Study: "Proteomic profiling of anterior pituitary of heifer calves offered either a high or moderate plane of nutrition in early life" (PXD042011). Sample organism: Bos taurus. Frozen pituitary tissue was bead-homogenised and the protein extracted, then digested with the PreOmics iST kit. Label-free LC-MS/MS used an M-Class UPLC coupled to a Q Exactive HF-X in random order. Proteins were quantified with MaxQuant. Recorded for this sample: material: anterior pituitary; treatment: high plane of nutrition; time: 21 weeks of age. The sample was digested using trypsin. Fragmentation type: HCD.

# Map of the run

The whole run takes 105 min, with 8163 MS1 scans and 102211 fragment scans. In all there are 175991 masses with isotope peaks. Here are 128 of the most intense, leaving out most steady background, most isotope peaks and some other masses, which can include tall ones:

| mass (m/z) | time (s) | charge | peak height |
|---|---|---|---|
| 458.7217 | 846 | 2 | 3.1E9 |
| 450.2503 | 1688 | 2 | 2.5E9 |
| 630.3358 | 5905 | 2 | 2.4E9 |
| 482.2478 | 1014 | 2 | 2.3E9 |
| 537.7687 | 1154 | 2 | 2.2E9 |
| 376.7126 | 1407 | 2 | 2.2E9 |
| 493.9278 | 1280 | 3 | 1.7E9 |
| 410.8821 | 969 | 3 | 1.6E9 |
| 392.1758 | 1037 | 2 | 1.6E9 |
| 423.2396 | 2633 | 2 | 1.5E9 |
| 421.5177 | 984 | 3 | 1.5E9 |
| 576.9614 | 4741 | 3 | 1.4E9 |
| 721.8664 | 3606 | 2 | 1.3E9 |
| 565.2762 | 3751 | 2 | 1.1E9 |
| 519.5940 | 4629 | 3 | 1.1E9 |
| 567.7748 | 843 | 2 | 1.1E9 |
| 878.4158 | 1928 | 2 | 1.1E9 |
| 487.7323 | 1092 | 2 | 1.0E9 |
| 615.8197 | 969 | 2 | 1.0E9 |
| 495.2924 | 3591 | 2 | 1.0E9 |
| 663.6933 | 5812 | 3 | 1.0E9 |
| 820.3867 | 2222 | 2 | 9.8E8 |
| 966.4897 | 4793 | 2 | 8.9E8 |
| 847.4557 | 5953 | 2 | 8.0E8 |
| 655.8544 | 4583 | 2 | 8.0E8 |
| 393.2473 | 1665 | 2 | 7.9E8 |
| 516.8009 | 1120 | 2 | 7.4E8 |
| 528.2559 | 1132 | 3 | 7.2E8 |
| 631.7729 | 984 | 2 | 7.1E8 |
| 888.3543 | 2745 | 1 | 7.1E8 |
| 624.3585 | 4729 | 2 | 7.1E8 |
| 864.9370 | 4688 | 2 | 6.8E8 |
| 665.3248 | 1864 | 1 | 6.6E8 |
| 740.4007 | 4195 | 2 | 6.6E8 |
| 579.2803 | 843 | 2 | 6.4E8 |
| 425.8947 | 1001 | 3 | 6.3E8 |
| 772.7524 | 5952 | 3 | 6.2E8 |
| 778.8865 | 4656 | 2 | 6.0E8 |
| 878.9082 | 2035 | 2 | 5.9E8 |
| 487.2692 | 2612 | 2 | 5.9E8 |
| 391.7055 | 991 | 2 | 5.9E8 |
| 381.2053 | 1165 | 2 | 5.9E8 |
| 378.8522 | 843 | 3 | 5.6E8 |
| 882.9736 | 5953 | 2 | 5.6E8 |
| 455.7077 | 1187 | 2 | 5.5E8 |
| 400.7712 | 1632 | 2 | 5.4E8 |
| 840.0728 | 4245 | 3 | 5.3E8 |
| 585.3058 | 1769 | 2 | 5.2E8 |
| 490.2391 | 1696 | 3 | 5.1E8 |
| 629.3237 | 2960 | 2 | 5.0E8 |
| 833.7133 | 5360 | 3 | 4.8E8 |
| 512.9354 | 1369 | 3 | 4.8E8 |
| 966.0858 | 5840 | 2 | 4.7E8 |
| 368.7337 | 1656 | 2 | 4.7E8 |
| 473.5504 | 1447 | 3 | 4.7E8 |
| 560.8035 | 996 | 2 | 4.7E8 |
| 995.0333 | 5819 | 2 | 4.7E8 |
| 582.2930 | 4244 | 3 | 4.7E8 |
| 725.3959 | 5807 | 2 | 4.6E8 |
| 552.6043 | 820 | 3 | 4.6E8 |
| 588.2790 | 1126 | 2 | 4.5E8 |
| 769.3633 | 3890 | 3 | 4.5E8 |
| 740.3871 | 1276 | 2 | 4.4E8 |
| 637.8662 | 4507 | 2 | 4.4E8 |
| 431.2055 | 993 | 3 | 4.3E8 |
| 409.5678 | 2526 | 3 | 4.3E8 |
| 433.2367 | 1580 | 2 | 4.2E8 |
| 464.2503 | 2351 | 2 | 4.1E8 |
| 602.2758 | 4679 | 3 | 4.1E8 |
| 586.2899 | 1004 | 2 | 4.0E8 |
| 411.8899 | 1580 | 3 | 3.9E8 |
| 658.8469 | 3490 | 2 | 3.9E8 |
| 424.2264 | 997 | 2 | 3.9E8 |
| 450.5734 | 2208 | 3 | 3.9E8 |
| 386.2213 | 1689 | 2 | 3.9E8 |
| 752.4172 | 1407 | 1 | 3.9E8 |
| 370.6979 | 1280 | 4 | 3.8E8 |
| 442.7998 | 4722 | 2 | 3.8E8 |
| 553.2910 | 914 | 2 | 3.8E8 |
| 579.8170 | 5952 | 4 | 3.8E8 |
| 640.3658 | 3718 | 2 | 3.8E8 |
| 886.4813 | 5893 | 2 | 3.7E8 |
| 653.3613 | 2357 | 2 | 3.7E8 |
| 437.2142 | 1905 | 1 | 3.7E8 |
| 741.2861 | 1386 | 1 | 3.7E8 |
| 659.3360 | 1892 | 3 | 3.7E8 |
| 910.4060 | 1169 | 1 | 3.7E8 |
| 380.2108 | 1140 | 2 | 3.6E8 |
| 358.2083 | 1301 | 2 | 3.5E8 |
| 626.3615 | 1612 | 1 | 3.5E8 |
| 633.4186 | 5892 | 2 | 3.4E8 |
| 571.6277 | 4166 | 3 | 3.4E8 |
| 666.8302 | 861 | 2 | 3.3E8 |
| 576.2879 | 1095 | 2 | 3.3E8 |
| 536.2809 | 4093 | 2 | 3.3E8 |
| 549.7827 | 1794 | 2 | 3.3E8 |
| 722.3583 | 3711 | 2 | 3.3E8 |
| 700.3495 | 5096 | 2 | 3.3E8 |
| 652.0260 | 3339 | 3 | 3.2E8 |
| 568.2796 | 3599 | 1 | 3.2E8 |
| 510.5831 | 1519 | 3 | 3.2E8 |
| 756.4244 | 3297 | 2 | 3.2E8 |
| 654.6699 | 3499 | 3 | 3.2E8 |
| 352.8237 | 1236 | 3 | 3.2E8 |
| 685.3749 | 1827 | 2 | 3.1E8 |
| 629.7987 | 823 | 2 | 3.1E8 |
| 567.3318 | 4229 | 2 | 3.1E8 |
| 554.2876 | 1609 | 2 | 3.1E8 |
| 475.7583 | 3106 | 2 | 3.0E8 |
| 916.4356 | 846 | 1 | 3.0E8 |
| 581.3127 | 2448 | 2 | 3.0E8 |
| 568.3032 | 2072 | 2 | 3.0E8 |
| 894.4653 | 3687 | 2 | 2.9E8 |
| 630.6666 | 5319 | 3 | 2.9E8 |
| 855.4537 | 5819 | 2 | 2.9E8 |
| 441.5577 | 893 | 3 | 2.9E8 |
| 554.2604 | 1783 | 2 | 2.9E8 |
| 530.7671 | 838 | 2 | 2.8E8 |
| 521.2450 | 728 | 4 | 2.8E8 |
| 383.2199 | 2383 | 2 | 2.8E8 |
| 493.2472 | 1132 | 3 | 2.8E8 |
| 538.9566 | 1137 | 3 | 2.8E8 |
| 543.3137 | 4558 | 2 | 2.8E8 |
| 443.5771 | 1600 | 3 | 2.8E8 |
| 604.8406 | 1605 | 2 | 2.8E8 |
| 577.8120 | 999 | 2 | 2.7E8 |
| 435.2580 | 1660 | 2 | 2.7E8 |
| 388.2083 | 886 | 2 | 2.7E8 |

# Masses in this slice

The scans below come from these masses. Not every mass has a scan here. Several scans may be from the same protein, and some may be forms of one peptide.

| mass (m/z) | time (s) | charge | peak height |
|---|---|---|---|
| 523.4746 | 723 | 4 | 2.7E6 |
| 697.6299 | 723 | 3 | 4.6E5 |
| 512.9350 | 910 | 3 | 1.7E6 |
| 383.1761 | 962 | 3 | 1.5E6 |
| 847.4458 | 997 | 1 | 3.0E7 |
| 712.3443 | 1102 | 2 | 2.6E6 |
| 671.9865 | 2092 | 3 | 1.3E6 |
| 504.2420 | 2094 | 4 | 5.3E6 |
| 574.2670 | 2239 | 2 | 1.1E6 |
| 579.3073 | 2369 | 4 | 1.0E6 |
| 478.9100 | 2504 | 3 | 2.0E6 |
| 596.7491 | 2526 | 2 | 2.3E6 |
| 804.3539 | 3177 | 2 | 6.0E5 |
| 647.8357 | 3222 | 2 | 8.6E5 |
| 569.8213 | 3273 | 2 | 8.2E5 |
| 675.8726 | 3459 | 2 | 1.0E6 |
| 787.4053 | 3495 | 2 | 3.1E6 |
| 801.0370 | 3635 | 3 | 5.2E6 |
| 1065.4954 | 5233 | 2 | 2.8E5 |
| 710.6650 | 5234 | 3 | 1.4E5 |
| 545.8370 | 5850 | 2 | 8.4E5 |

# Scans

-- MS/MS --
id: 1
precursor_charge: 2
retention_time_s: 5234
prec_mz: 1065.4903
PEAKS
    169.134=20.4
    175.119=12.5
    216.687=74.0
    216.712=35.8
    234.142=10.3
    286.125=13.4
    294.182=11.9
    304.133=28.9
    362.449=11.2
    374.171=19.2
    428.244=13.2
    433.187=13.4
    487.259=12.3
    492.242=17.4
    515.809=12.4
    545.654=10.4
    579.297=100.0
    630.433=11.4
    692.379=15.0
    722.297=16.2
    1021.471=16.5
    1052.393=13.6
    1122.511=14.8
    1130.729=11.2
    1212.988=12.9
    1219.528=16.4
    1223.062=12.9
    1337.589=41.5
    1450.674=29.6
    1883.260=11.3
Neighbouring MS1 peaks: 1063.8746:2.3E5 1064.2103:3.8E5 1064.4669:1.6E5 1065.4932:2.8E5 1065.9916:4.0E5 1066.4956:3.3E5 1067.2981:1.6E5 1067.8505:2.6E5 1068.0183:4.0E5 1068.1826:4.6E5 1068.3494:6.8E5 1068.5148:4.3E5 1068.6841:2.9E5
Candidate: GFTTC[Carbamidomethyl]ILTNTWLDDSTER
P(correct): 0.90
Competing matches: none found
Protein: Epoxide hydrolase 2 (EPHX2, A0ABI0NXD2)
Labelled peaks: 175.119 is y1 | 492.242 is y4 | 722.297 is y6 | 1021.471 is y8 | 1122.511 is y9 | 1219.528 is y10-NH3 | 1337.589 is y11 | 1450.674 is y12

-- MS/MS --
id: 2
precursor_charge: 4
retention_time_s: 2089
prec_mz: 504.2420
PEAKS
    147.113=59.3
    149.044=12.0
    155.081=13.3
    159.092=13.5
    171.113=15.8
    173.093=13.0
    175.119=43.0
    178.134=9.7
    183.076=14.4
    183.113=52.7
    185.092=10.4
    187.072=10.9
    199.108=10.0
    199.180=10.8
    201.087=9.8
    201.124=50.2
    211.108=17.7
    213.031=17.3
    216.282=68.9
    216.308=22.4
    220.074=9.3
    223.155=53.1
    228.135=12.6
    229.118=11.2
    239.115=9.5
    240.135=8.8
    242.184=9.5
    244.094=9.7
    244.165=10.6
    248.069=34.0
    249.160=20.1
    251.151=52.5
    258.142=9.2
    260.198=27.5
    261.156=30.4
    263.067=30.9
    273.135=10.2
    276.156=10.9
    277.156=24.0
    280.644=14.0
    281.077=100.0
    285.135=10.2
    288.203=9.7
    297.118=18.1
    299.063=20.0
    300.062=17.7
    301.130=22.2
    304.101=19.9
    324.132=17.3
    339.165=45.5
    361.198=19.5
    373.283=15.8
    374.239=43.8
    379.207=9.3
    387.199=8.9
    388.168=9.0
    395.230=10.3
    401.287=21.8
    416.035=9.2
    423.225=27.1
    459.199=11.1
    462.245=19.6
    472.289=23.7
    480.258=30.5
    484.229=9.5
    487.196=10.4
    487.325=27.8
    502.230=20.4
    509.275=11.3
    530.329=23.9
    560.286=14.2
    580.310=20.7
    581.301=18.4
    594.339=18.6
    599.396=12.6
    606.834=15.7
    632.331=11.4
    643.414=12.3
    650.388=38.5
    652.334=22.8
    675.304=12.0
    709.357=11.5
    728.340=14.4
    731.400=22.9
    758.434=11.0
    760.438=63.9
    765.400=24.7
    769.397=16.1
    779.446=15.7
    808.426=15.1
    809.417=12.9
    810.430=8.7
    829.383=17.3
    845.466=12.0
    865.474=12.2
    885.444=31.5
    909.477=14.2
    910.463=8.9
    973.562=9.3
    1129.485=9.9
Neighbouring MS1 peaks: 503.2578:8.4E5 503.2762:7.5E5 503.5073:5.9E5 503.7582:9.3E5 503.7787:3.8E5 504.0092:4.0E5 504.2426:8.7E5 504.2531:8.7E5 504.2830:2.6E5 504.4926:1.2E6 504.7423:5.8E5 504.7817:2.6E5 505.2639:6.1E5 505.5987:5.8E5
Candidate: HLQTYGEHYPLDHFEK
P(correct): 0.99
Competing matches: none found
Protein: 2-oxoisovalerate dehydrogenase subunit alpha, mitochondrial (BCKDHA, P11178)
Labelled peaks: 147.113 is y1 | 223.155 is a2 | 251.151 is b2 | 258.142 is y2-H2O | 276.156 is y2 | 280.644 is y4++ | 361.198 is b3-H2O | 379.207 is b3 | 423.225 is y3 | 462.245 is b4-H2O | 480.258 is b4 | 560.286 is y4 | 675.304 is y5 | 829.383 is b7 | 885.444 is y7 | 1129.485 is b9

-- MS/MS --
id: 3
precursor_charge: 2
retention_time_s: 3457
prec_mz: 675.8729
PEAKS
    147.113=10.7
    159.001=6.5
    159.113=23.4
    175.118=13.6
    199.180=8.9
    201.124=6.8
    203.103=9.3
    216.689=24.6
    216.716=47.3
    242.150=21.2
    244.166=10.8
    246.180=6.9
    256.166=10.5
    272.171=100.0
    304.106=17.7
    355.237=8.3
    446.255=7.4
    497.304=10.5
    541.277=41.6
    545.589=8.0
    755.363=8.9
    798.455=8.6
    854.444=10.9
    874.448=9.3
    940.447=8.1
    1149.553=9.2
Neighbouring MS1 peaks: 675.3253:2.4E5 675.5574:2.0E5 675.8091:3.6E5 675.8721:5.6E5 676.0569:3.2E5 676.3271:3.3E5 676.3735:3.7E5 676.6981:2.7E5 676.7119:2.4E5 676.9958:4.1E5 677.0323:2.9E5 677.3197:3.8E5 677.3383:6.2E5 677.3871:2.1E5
Candidate: AALQLVVDPGDPR
P(correct): 0.99
Competing matches: none found
Protein: non-specific serine/threonine protein kinase (PAK4, A0AAF6DLY7)
Labelled peaks: 175.118 is y1 | 242.150 is int. LQ | 256.166 is b3 | 272.171 is y2 | 497.304 is b5 | 541.277 is y5 | 755.363 is y7 | 854.444 is y8

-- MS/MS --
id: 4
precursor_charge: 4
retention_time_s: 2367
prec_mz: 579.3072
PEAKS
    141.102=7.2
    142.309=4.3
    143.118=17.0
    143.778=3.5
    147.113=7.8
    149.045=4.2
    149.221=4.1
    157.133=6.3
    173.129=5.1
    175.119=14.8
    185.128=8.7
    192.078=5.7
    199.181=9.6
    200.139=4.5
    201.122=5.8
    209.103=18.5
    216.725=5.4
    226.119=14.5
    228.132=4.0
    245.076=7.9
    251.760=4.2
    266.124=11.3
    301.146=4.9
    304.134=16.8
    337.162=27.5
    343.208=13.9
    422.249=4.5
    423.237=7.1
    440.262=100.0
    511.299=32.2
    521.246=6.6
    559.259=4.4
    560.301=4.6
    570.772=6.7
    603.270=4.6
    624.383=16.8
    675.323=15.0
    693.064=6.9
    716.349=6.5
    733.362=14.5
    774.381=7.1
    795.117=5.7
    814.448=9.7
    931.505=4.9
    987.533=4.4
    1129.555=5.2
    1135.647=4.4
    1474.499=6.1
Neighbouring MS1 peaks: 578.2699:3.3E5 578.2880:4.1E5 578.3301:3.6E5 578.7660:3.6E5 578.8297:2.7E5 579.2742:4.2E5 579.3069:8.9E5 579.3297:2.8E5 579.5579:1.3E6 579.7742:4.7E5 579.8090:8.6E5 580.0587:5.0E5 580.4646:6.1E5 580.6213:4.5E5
Candidate: AHGAPSPGVLGPHASEPQLAPPAR
P(correct): 0.99
Competing matches: none found
Protein: non-specific serine/threonine protein kinase (PAK4, A0AAF6DLY7)
Labelled peaks: 157.133 is int. LA-CO | 175.119 is y1 | 185.128 is int. LA | 209.103 is b2 | 226.119 is int. PQ | 266.124 is b3 | 337.162 is b4 | 343.208 is y3 | 422.249 is y4-H2O | 423.237 is y4-NH3 | 440.262 is y4 | 511.299 is y5 | 521.246 is b6 | 624.383 is y6 | 675.323 is b8 | 733.362 is b16++

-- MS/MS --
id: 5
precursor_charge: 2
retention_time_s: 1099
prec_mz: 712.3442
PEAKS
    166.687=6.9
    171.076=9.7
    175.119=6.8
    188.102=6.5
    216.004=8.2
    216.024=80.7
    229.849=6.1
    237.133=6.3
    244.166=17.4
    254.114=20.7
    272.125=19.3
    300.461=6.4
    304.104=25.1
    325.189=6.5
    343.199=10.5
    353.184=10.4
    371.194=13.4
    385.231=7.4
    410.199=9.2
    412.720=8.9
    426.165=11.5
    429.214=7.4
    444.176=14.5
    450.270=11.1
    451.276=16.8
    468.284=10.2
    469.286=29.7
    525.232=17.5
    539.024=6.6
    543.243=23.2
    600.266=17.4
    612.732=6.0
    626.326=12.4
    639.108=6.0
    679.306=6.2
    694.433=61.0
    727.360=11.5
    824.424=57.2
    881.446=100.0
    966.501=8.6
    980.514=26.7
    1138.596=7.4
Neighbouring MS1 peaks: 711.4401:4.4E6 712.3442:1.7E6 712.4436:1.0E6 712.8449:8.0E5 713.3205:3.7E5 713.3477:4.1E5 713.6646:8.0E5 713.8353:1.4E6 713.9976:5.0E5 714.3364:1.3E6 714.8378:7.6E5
Candidate: unidentified

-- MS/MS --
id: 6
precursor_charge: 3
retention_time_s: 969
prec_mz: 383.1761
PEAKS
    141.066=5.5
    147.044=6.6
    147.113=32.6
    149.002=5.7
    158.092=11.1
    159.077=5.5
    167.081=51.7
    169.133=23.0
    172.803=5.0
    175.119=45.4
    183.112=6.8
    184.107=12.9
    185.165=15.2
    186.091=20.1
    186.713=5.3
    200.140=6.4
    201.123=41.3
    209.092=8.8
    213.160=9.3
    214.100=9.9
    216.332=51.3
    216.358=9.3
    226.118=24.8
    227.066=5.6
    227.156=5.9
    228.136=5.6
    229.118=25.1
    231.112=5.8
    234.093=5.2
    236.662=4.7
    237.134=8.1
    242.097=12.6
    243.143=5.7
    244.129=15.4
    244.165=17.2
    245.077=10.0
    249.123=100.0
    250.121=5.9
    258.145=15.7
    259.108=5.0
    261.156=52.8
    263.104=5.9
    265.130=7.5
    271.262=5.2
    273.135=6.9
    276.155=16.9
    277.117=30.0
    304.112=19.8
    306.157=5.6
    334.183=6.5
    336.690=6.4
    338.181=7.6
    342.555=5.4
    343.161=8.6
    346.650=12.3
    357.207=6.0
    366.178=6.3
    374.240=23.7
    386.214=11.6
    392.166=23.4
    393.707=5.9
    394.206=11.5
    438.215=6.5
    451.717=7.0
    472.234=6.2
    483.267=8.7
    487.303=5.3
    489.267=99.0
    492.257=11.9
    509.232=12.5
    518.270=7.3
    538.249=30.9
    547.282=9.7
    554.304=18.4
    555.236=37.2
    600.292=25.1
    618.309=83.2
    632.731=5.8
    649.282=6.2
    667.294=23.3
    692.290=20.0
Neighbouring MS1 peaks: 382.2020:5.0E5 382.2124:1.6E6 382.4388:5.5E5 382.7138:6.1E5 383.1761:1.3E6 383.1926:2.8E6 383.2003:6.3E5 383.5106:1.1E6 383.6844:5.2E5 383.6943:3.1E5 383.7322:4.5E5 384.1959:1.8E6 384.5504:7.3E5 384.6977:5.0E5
Candidate: QMPVHYGC[Carbamidomethyl]R
P(correct): 0.90
Competing matches: none found
Protein: 2-oxoisovalerate dehydrogenase subunit alpha, mitochondrial (BCKDHA, P11178)
Labelled peaks: 158.092 is y1-NH3 | 175.119 is y1 | 242.097 is b2-H2O | 346.650 is y5++ | 392.166 is y3 | 438.215 is b4-H2O | 555.236 is y4 | 692.290 is y5

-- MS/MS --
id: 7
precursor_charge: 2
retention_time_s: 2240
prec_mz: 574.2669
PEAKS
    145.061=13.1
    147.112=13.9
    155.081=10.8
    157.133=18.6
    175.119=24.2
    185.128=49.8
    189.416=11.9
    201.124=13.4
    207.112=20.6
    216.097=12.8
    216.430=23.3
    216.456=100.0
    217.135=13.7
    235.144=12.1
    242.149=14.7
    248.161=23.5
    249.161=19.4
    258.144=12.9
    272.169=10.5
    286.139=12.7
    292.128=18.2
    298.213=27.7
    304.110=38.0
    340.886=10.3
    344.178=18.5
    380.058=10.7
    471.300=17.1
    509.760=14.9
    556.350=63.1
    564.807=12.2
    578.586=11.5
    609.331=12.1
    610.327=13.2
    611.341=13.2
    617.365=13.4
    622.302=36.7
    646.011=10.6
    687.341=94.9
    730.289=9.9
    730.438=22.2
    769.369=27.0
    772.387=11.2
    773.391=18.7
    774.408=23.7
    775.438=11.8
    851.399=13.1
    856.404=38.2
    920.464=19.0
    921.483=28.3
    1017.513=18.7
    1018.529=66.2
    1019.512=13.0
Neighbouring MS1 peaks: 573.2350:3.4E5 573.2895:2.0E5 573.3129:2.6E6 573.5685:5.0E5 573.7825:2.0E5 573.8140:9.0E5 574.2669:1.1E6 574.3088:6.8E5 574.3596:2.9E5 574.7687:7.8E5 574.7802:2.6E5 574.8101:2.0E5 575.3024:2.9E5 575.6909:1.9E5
Candidate: SGFSFGTTDTK
P(correct): 0.90
Competing matches: none found
Protein: Nuclear pore complex protein Nup153 (NUP153, A0A3Q1MAS6)
Labelled peaks: 145.061 is b2 | 147.112 is y1 | 248.161 is y2 | 292.128 is b3 | 622.302 is y6 | 769.369 is y7 | 856.404 is y8

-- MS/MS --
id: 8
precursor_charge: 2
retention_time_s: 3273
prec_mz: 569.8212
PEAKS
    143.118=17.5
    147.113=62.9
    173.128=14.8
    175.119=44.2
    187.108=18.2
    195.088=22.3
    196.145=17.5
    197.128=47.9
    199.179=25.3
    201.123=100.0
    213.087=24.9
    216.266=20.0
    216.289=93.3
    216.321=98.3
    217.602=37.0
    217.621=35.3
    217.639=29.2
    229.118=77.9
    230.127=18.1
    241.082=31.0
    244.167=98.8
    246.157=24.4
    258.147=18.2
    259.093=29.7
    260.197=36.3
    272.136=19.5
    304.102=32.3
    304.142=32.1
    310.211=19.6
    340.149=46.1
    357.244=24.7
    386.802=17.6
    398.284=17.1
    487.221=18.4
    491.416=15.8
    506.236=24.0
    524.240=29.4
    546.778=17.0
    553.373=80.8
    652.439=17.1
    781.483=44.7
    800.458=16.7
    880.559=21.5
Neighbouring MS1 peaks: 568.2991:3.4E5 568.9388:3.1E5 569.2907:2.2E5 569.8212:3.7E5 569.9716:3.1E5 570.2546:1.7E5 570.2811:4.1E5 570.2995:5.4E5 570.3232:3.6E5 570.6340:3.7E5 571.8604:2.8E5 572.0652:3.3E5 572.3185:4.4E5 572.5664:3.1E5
Candidate: EEVEVPVLPK
P(correct): 0.99
Competing matches: none found
Protein: Nuclear pore complex protein Nup153 (NUP153, A0A3Q1MAS6)
Labelled peaks: 147.113 is y1 | 241.082 is b2-H2O | 244.167 is y2 | 259.093 is b2 | 310.211 is int. PVL | 340.149 is b3-H2O | 357.244 is y3 | 553.373 is y5 | 652.439 is y6 | 781.483 is y7 | 880.559 is y8

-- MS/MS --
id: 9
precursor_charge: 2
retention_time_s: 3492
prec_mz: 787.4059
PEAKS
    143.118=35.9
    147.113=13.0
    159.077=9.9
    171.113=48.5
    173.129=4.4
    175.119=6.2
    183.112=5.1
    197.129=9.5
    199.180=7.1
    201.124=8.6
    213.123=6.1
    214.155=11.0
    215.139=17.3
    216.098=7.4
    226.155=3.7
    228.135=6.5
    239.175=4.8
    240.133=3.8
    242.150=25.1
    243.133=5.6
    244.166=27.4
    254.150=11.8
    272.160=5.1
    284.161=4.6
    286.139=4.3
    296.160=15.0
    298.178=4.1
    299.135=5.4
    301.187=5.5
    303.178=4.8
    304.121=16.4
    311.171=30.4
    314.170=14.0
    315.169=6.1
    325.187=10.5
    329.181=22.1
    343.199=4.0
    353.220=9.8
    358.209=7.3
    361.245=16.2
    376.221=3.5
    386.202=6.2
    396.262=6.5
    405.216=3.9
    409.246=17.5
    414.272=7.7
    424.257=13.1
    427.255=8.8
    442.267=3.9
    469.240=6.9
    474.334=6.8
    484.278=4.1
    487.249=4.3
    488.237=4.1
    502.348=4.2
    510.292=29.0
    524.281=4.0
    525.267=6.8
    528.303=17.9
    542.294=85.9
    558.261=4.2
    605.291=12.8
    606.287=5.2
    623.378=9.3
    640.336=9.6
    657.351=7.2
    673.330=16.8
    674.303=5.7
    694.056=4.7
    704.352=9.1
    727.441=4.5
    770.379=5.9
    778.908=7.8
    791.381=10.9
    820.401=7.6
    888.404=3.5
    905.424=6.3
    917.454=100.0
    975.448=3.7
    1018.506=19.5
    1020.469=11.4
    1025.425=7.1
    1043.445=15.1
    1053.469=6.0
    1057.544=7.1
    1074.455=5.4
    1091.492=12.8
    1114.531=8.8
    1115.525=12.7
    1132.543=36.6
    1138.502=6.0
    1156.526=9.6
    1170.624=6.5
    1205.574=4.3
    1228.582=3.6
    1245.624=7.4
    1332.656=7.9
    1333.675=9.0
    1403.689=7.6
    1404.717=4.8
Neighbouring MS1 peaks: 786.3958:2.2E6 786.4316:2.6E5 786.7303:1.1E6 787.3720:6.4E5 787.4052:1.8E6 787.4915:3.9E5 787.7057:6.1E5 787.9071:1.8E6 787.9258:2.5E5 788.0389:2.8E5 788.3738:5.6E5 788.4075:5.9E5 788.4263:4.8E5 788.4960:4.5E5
Candidate: AVASLNTPFMPSNPK
P(correct): 0.99
Competing matches: none found
Protein: Epoxide hydrolase 2 (EPHX2, A0ABI0NXD2)
Labelled peaks: 143.118 is a2 | 147.113 is y1 | 159.077 is int. AS | 171.113 is b2 | 173.129 is int. SL-CO | 183.112 is int. SL-H2O | 201.124 is int. SL | 214.155 is a3 | 216.098 is int. NT | 226.155 is y2-H2O | 228.135 is int. LN | 242.150 is b3 | 244.166 is y2 | 254.150 is int. ASL-H2O | 272.160 is int. ASL | 299.135 is int. PSN | 301.187 is a4 | 311.171 is b4-H2O | 329.181 is b4 | 358.209 is y3 | 386.202 is int. ASLN | 414.272 is a5 | 424.257 is b5-H2O | 442.267 is b5 | 524.281 is y5-H2O | 525.267 is y5-NH3 | 542.294 is y5 | 558.261 is y10-NH3++ | 640.336 is b7-NH3 | 657.351 is b7 | 673.330 is y6 | 820.401 is y7 | 917.454 is y8 | 1018.506 is y9 | 1114.531 is y10-H2O | 1115.525 is y10-NH3 | 1132.543 is y10 | 1228.582 is y11-NH3 | 1245.624 is y11 | 1332.656 is y12 | 1403.689 is y13
Likely co-fragmented peptide: ELTDGHFENILADNSVNDQTK [z=3] - 243.133 is b2 | 376.221 is y3 | 605.291 is y5 | 704.352 is y6 | 1043.445 is b9 | 1091.492 is y10 | 1156.526 is b10

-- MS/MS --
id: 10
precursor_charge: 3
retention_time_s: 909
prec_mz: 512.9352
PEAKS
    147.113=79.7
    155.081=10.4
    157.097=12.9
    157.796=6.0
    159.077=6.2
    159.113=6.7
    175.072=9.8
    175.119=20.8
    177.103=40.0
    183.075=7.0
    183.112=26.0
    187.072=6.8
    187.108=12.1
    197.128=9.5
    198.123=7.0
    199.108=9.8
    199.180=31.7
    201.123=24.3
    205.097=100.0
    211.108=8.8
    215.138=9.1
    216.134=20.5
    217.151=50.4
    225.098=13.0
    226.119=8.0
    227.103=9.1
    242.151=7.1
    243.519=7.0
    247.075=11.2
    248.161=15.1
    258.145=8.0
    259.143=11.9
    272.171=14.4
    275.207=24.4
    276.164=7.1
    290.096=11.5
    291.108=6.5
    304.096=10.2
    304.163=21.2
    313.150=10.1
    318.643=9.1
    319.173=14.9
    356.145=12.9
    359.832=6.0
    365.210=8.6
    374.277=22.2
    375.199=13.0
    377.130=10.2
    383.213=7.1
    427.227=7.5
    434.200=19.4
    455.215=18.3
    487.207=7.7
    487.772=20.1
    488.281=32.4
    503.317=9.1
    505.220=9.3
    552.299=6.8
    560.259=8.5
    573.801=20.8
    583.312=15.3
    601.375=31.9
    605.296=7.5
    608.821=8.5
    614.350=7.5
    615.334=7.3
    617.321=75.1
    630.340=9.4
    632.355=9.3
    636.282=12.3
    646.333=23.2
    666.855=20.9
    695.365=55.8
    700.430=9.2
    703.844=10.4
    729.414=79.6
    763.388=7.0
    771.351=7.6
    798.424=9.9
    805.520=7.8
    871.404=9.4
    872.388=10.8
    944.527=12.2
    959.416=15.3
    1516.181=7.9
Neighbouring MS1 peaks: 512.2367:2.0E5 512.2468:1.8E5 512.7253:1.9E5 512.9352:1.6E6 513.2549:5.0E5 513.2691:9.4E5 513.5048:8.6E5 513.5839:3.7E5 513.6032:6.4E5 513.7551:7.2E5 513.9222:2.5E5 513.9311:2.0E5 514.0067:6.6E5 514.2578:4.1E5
Candidate: FGVSSDSKPEEVKK
P(correct): 0.99
Competing matches: none found
Protein: Nuclear pore complex protein Nup153 (NUP153, A0A3Q1MAS6)
Labelled peaks: 147.113 is y1 | 157.097 is int. GV | 159.113 is int. VS-CO | 175.072 is int. SS | 177.103 is a2 | 187.108 is int. VS | 198.123 is int. SK-H2O | 199.108 is int. PE-CO | 205.097 is b2 | 216.134 is int. SK | 227.103 is int. PE | 275.207 is y2 | 290.096 is int. SSD | 304.163 is b3 | 356.145 is int. PEE | 365.210 is y6++ | 374.277 is y3 | 377.130 is int. SSDS | 455.215 is int. PEEV | 503.317 is y4 | 573.801 is y10++ | 614.350 is y5-H2O | 615.334 is y5-NH3 | 617.321 is y11++ | 632.355 is y5 | 666.855 is y12++ | 695.365 is y13++ | 729.414 is y6 | 944.527 is y8

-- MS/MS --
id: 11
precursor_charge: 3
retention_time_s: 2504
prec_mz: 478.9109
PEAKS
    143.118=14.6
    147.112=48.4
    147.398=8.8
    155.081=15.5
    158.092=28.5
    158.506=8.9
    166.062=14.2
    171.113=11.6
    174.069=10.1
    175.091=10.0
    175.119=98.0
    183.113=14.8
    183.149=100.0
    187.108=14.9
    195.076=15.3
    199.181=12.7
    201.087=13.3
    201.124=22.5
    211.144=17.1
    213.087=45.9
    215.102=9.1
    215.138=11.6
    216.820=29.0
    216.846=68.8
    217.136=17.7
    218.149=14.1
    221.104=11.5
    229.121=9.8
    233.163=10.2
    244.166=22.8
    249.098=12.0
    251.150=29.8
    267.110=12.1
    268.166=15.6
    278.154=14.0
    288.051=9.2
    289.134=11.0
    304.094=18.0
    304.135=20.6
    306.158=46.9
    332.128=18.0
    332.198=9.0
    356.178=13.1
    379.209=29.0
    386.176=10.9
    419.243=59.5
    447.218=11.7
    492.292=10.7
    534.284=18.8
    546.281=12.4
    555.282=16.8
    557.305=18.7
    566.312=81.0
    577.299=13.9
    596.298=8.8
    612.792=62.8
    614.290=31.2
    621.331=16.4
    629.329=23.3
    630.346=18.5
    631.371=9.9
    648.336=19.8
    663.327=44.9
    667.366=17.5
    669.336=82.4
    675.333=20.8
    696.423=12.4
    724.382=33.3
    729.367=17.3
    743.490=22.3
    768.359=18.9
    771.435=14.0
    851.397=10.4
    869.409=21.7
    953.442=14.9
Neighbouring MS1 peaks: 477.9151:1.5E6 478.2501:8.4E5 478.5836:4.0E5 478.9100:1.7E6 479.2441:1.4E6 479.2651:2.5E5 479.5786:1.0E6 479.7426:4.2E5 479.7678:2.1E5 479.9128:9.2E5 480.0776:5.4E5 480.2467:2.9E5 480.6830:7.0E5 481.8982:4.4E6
Candidate: PLDRNDGTFLMR
P(correct): 0.99
Competing matches: none found
Protein: Protein O-glucosyltransferase 3 (POGLUT3, A0AAA9S5U9)
Labelled peaks: 158.092 is y1-NH3 | 175.119 is y1 | 183.149 is a2 | 211.144 is b2 | 289.134 is y2-NH3 | 306.158 is y2 | 356.178 is b6++ | 386.176 is int. DRN | 419.243 is y3 | 546.281 is y9-H2O++ | 555.282 is y9++ | 566.312 is y4 | 612.792 is y10++ | 667.366 is y5 | 669.336 is y11++ | 724.382 is y6 | 768.359 is b7 | 851.397 is b8-H2O | 869.409 is b8 | 953.442 is y8

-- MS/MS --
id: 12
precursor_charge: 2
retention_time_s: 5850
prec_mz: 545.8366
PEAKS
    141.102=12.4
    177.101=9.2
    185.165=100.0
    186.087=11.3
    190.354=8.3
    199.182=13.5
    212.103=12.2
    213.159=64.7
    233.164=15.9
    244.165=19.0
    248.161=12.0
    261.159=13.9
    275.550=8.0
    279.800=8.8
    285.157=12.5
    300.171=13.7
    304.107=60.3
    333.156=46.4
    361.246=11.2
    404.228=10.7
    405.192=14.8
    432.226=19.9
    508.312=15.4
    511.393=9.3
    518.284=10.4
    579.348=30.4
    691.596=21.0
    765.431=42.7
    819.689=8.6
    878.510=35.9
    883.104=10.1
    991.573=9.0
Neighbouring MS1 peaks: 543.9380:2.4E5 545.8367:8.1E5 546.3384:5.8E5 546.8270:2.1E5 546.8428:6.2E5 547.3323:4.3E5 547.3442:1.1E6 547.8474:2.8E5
Candidate: VLIWAFLTK
P(correct): 0.99
Competing matches: none found
Protein: Cell surface A33 antigen (GPA33, F1MHQ1)
Labelled peaks: 185.165 is a2 | 213.159 is b2 | 233.164 is int. FL-CO | 248.161 is y2 | 261.159 is int. FL | 300.171 is int. IW | 361.246 is y3 | 405.192 is int. WAF | 508.312 is y4 | 579.348 is y5 | 765.431 is y6 | 878.510 is y7

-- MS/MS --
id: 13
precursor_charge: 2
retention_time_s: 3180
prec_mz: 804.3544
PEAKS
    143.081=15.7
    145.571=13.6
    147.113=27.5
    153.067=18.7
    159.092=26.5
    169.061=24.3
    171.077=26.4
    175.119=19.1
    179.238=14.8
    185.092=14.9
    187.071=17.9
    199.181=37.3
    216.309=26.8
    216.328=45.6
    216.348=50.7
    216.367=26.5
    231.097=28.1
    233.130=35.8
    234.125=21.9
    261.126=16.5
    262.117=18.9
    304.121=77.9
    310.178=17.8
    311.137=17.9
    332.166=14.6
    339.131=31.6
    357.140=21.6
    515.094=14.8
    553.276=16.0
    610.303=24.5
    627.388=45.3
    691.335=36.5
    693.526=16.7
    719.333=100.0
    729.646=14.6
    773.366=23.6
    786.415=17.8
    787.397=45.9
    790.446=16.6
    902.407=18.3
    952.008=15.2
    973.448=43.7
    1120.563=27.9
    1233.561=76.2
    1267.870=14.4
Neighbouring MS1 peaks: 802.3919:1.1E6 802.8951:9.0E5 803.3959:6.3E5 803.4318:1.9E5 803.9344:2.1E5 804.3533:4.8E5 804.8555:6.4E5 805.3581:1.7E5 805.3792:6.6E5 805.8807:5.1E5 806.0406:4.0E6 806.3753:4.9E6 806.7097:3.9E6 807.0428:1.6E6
Candidate: EGSTPYAEYGGWYK
P(correct): 0.99
Competing matches: none found
Protein: Kinesin light chain 4 (KLC4, Q2HJJ0)
Labelled peaks: 147.113 is y1 | 159.092 is W immonium | 169.061 is b2-H2O | 187.071 is b2 | 310.178 is y2 | 357.140 is b4-H2O | 553.276 is y4 | 610.303 is y5 | 773.366 is y6 | 902.407 is y7 | 973.448 is y8 | 1233.561 is y10

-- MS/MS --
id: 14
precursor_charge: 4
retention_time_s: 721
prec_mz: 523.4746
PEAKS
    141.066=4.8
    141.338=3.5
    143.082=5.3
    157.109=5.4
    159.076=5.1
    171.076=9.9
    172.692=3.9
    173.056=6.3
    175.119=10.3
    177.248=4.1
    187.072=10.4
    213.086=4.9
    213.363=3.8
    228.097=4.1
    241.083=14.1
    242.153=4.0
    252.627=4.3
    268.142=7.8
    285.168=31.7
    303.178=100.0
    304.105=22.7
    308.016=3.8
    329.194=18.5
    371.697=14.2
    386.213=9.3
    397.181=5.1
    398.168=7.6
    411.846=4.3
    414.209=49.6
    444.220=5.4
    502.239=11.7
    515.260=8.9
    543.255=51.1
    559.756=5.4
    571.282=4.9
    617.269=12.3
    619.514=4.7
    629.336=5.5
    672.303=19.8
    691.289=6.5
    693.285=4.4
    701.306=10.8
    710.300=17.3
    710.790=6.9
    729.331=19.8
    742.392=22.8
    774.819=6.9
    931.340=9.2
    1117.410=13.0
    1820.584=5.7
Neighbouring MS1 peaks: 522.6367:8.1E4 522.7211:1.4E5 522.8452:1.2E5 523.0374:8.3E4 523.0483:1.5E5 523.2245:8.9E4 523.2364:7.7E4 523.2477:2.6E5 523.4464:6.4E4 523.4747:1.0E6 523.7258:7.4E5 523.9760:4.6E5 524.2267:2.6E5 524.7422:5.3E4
Candidate: RQEEEGEDDYRHEDQR
P(correct): 0.99
Competing matches: none found
Protein: Cell surface A33 antigen (GPA33, F1MHQ1)
Labelled peaks: 157.109 is y1-H2O | 159.076 is int. EG-CO | 175.119 is y1 | 187.072 is int. EG | 268.142 is b2-NH3 | 285.168 is b2 | 303.178 is y2 | 386.213 is a3 | 397.181 is b3-NH3 | 411.846 is y9+++ | 414.209 is b3 | 502.239 is y7++ | 515.260 is a4 | 543.255 is b4 | 559.756 is y8++ | 617.269 is y9++ | 672.303 is b5 | 701.306 is y11-H2O++ | 710.300 is y11++ | 729.331 is b6 | 774.819 is y12++

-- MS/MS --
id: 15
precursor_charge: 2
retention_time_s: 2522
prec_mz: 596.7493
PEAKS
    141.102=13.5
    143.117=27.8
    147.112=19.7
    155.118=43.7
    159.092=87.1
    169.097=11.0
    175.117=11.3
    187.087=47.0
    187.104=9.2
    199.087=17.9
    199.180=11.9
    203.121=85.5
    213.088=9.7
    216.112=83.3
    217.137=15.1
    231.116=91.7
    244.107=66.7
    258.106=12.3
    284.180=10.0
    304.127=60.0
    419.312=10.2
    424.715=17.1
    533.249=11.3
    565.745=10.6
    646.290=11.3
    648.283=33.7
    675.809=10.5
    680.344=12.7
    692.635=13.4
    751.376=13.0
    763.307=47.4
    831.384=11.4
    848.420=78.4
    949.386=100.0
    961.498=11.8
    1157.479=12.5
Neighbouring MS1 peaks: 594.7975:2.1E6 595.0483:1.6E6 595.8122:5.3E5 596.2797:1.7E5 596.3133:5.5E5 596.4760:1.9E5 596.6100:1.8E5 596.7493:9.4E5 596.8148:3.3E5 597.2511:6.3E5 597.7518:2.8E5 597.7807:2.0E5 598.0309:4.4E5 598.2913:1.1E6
Candidate: GWWDDEQEK
P(correct): 0.99
Competing matches: none found
Protein: 2-oxoisovalerate dehydrogenase subunit alpha, mitochondrial (BCKDHA, P11178)
Labelled peaks: 147.112 is y1 | 159.092 is W immonium | 216.112 is a2 | 244.107 is b2 | 533.249 is y4 | 648.283 is y5 | 763.307 is y6 | 949.386 is y7

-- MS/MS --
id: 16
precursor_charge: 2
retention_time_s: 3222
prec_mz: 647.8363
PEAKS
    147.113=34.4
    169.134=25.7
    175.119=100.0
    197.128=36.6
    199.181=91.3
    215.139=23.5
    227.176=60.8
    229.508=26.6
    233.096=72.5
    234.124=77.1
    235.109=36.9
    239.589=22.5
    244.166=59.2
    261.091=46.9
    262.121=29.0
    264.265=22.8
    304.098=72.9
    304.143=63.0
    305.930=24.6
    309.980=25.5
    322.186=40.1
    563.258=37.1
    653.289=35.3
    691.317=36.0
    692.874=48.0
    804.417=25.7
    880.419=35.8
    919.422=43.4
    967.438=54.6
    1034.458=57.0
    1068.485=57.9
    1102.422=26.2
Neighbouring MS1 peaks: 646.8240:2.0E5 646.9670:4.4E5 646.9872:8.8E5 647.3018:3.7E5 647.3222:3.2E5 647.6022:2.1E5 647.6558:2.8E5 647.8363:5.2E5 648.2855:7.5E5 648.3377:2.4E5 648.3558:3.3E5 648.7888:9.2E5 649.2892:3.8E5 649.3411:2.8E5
Candidate: LLTSGGLSEDFR
P(correct): 0.99
Competing matches: none found
Protein: Translation initiation factor eIF2B subunit beta (EIF2B2, Q5E9B4)
Labelled peaks: 175.119 is y1 | 199.181 is a2 | 227.176 is b2 | 322.186 is y2 | 653.289 is y5 | 880.419 is y8 | 967.438 is y9 | 1068.485 is y10
Likely co-fragmented peptide: NFDDIQDSWR [z=2] - 563.258 is y4 | 691.317 is y5 | 919.422 is y7 | 1034.458 is y8

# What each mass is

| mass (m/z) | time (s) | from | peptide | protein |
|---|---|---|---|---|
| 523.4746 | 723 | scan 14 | RQEEEGEDDYRHEDQR | GPA33 |
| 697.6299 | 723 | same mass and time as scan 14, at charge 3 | RQEEEGEDDYRHEDQR | GPA33 |
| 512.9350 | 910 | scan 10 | FGVSSDSKPEEVKK | NUP153 |
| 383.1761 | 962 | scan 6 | QMPVHYGC[Carbamidomethyl]R | BCKDHA |
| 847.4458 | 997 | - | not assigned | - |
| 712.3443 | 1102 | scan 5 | not assigned | - |
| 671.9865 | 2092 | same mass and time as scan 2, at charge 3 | HLQTYGEHYPLDHFEK | BCKDHA |
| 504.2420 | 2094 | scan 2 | HLQTYGEHYPLDHFEK | BCKDHA |
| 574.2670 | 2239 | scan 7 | SGFSFGTTDTK | NUP153 |
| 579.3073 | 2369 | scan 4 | AHGAPSPGVLGPHASEPQLAPPAR | PAK4 |
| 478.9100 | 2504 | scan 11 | PLDRNDGTFLMR | POGLUT3 |
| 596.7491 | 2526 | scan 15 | GWWDDEQEK | BCKDHA |
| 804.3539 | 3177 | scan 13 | EGSTPYAEYGGWYK | KLC4 |
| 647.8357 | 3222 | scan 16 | LLTSGGLSEDFR | EIF2B2 |
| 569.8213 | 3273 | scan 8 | EEVEVPVLPK | NUP153 |
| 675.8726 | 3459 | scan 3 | AALQLVVDPGDPR | PAK4 |
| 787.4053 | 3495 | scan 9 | AVASLNTPFMPSNPK | EPHX2 |
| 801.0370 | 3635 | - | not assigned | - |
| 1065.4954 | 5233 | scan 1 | GFTTC[Carbamidomethyl]ILTNTWLDDSTER | EPHX2 |
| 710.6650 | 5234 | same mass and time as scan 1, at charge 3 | GFTTC[Carbamidomethyl]ILTNTWLDDSTER | EPHX2 |
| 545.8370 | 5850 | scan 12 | VLIWAFLTK | GPA33 |

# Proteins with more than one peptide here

- Scans 1 and 9: 2 peptides of Epoxide hydrolase 2 (EPHX2, A0ABI0NXD2). These scans cover residues 116-133 and 354-368 of its 555 residues.
- Scans 2, 6 and 15: 3 peptides of 2-oxoisovalerate dehydrogenase subunit alpha, mitochondrial (BCKDHA, P11178). These scans cover residues 200-208, 382-390 and 440-455 of its 455 residues.
- Scans 3 and 4: 2 peptides of non-specific serine/threonine protein kinase (PAK4, A0AAF6DLY7). These scans cover residues 284-307 and 340-352 of its 625 residues.
- Scans 7, 8 and 10: 3 peptides of Nuclear pore complex protein Nup153 (NUP153, A0A3Q1MAS6). These scans cover residues 466-475, 963-976 and 1050-1060 of its 1480 residues.
- Scans 12 and 14: 2 peptides of Cell surface A33 antigen (GPA33, F1MHQ1). These scans cover residues 69-77 and 292-307 of its 319 residues.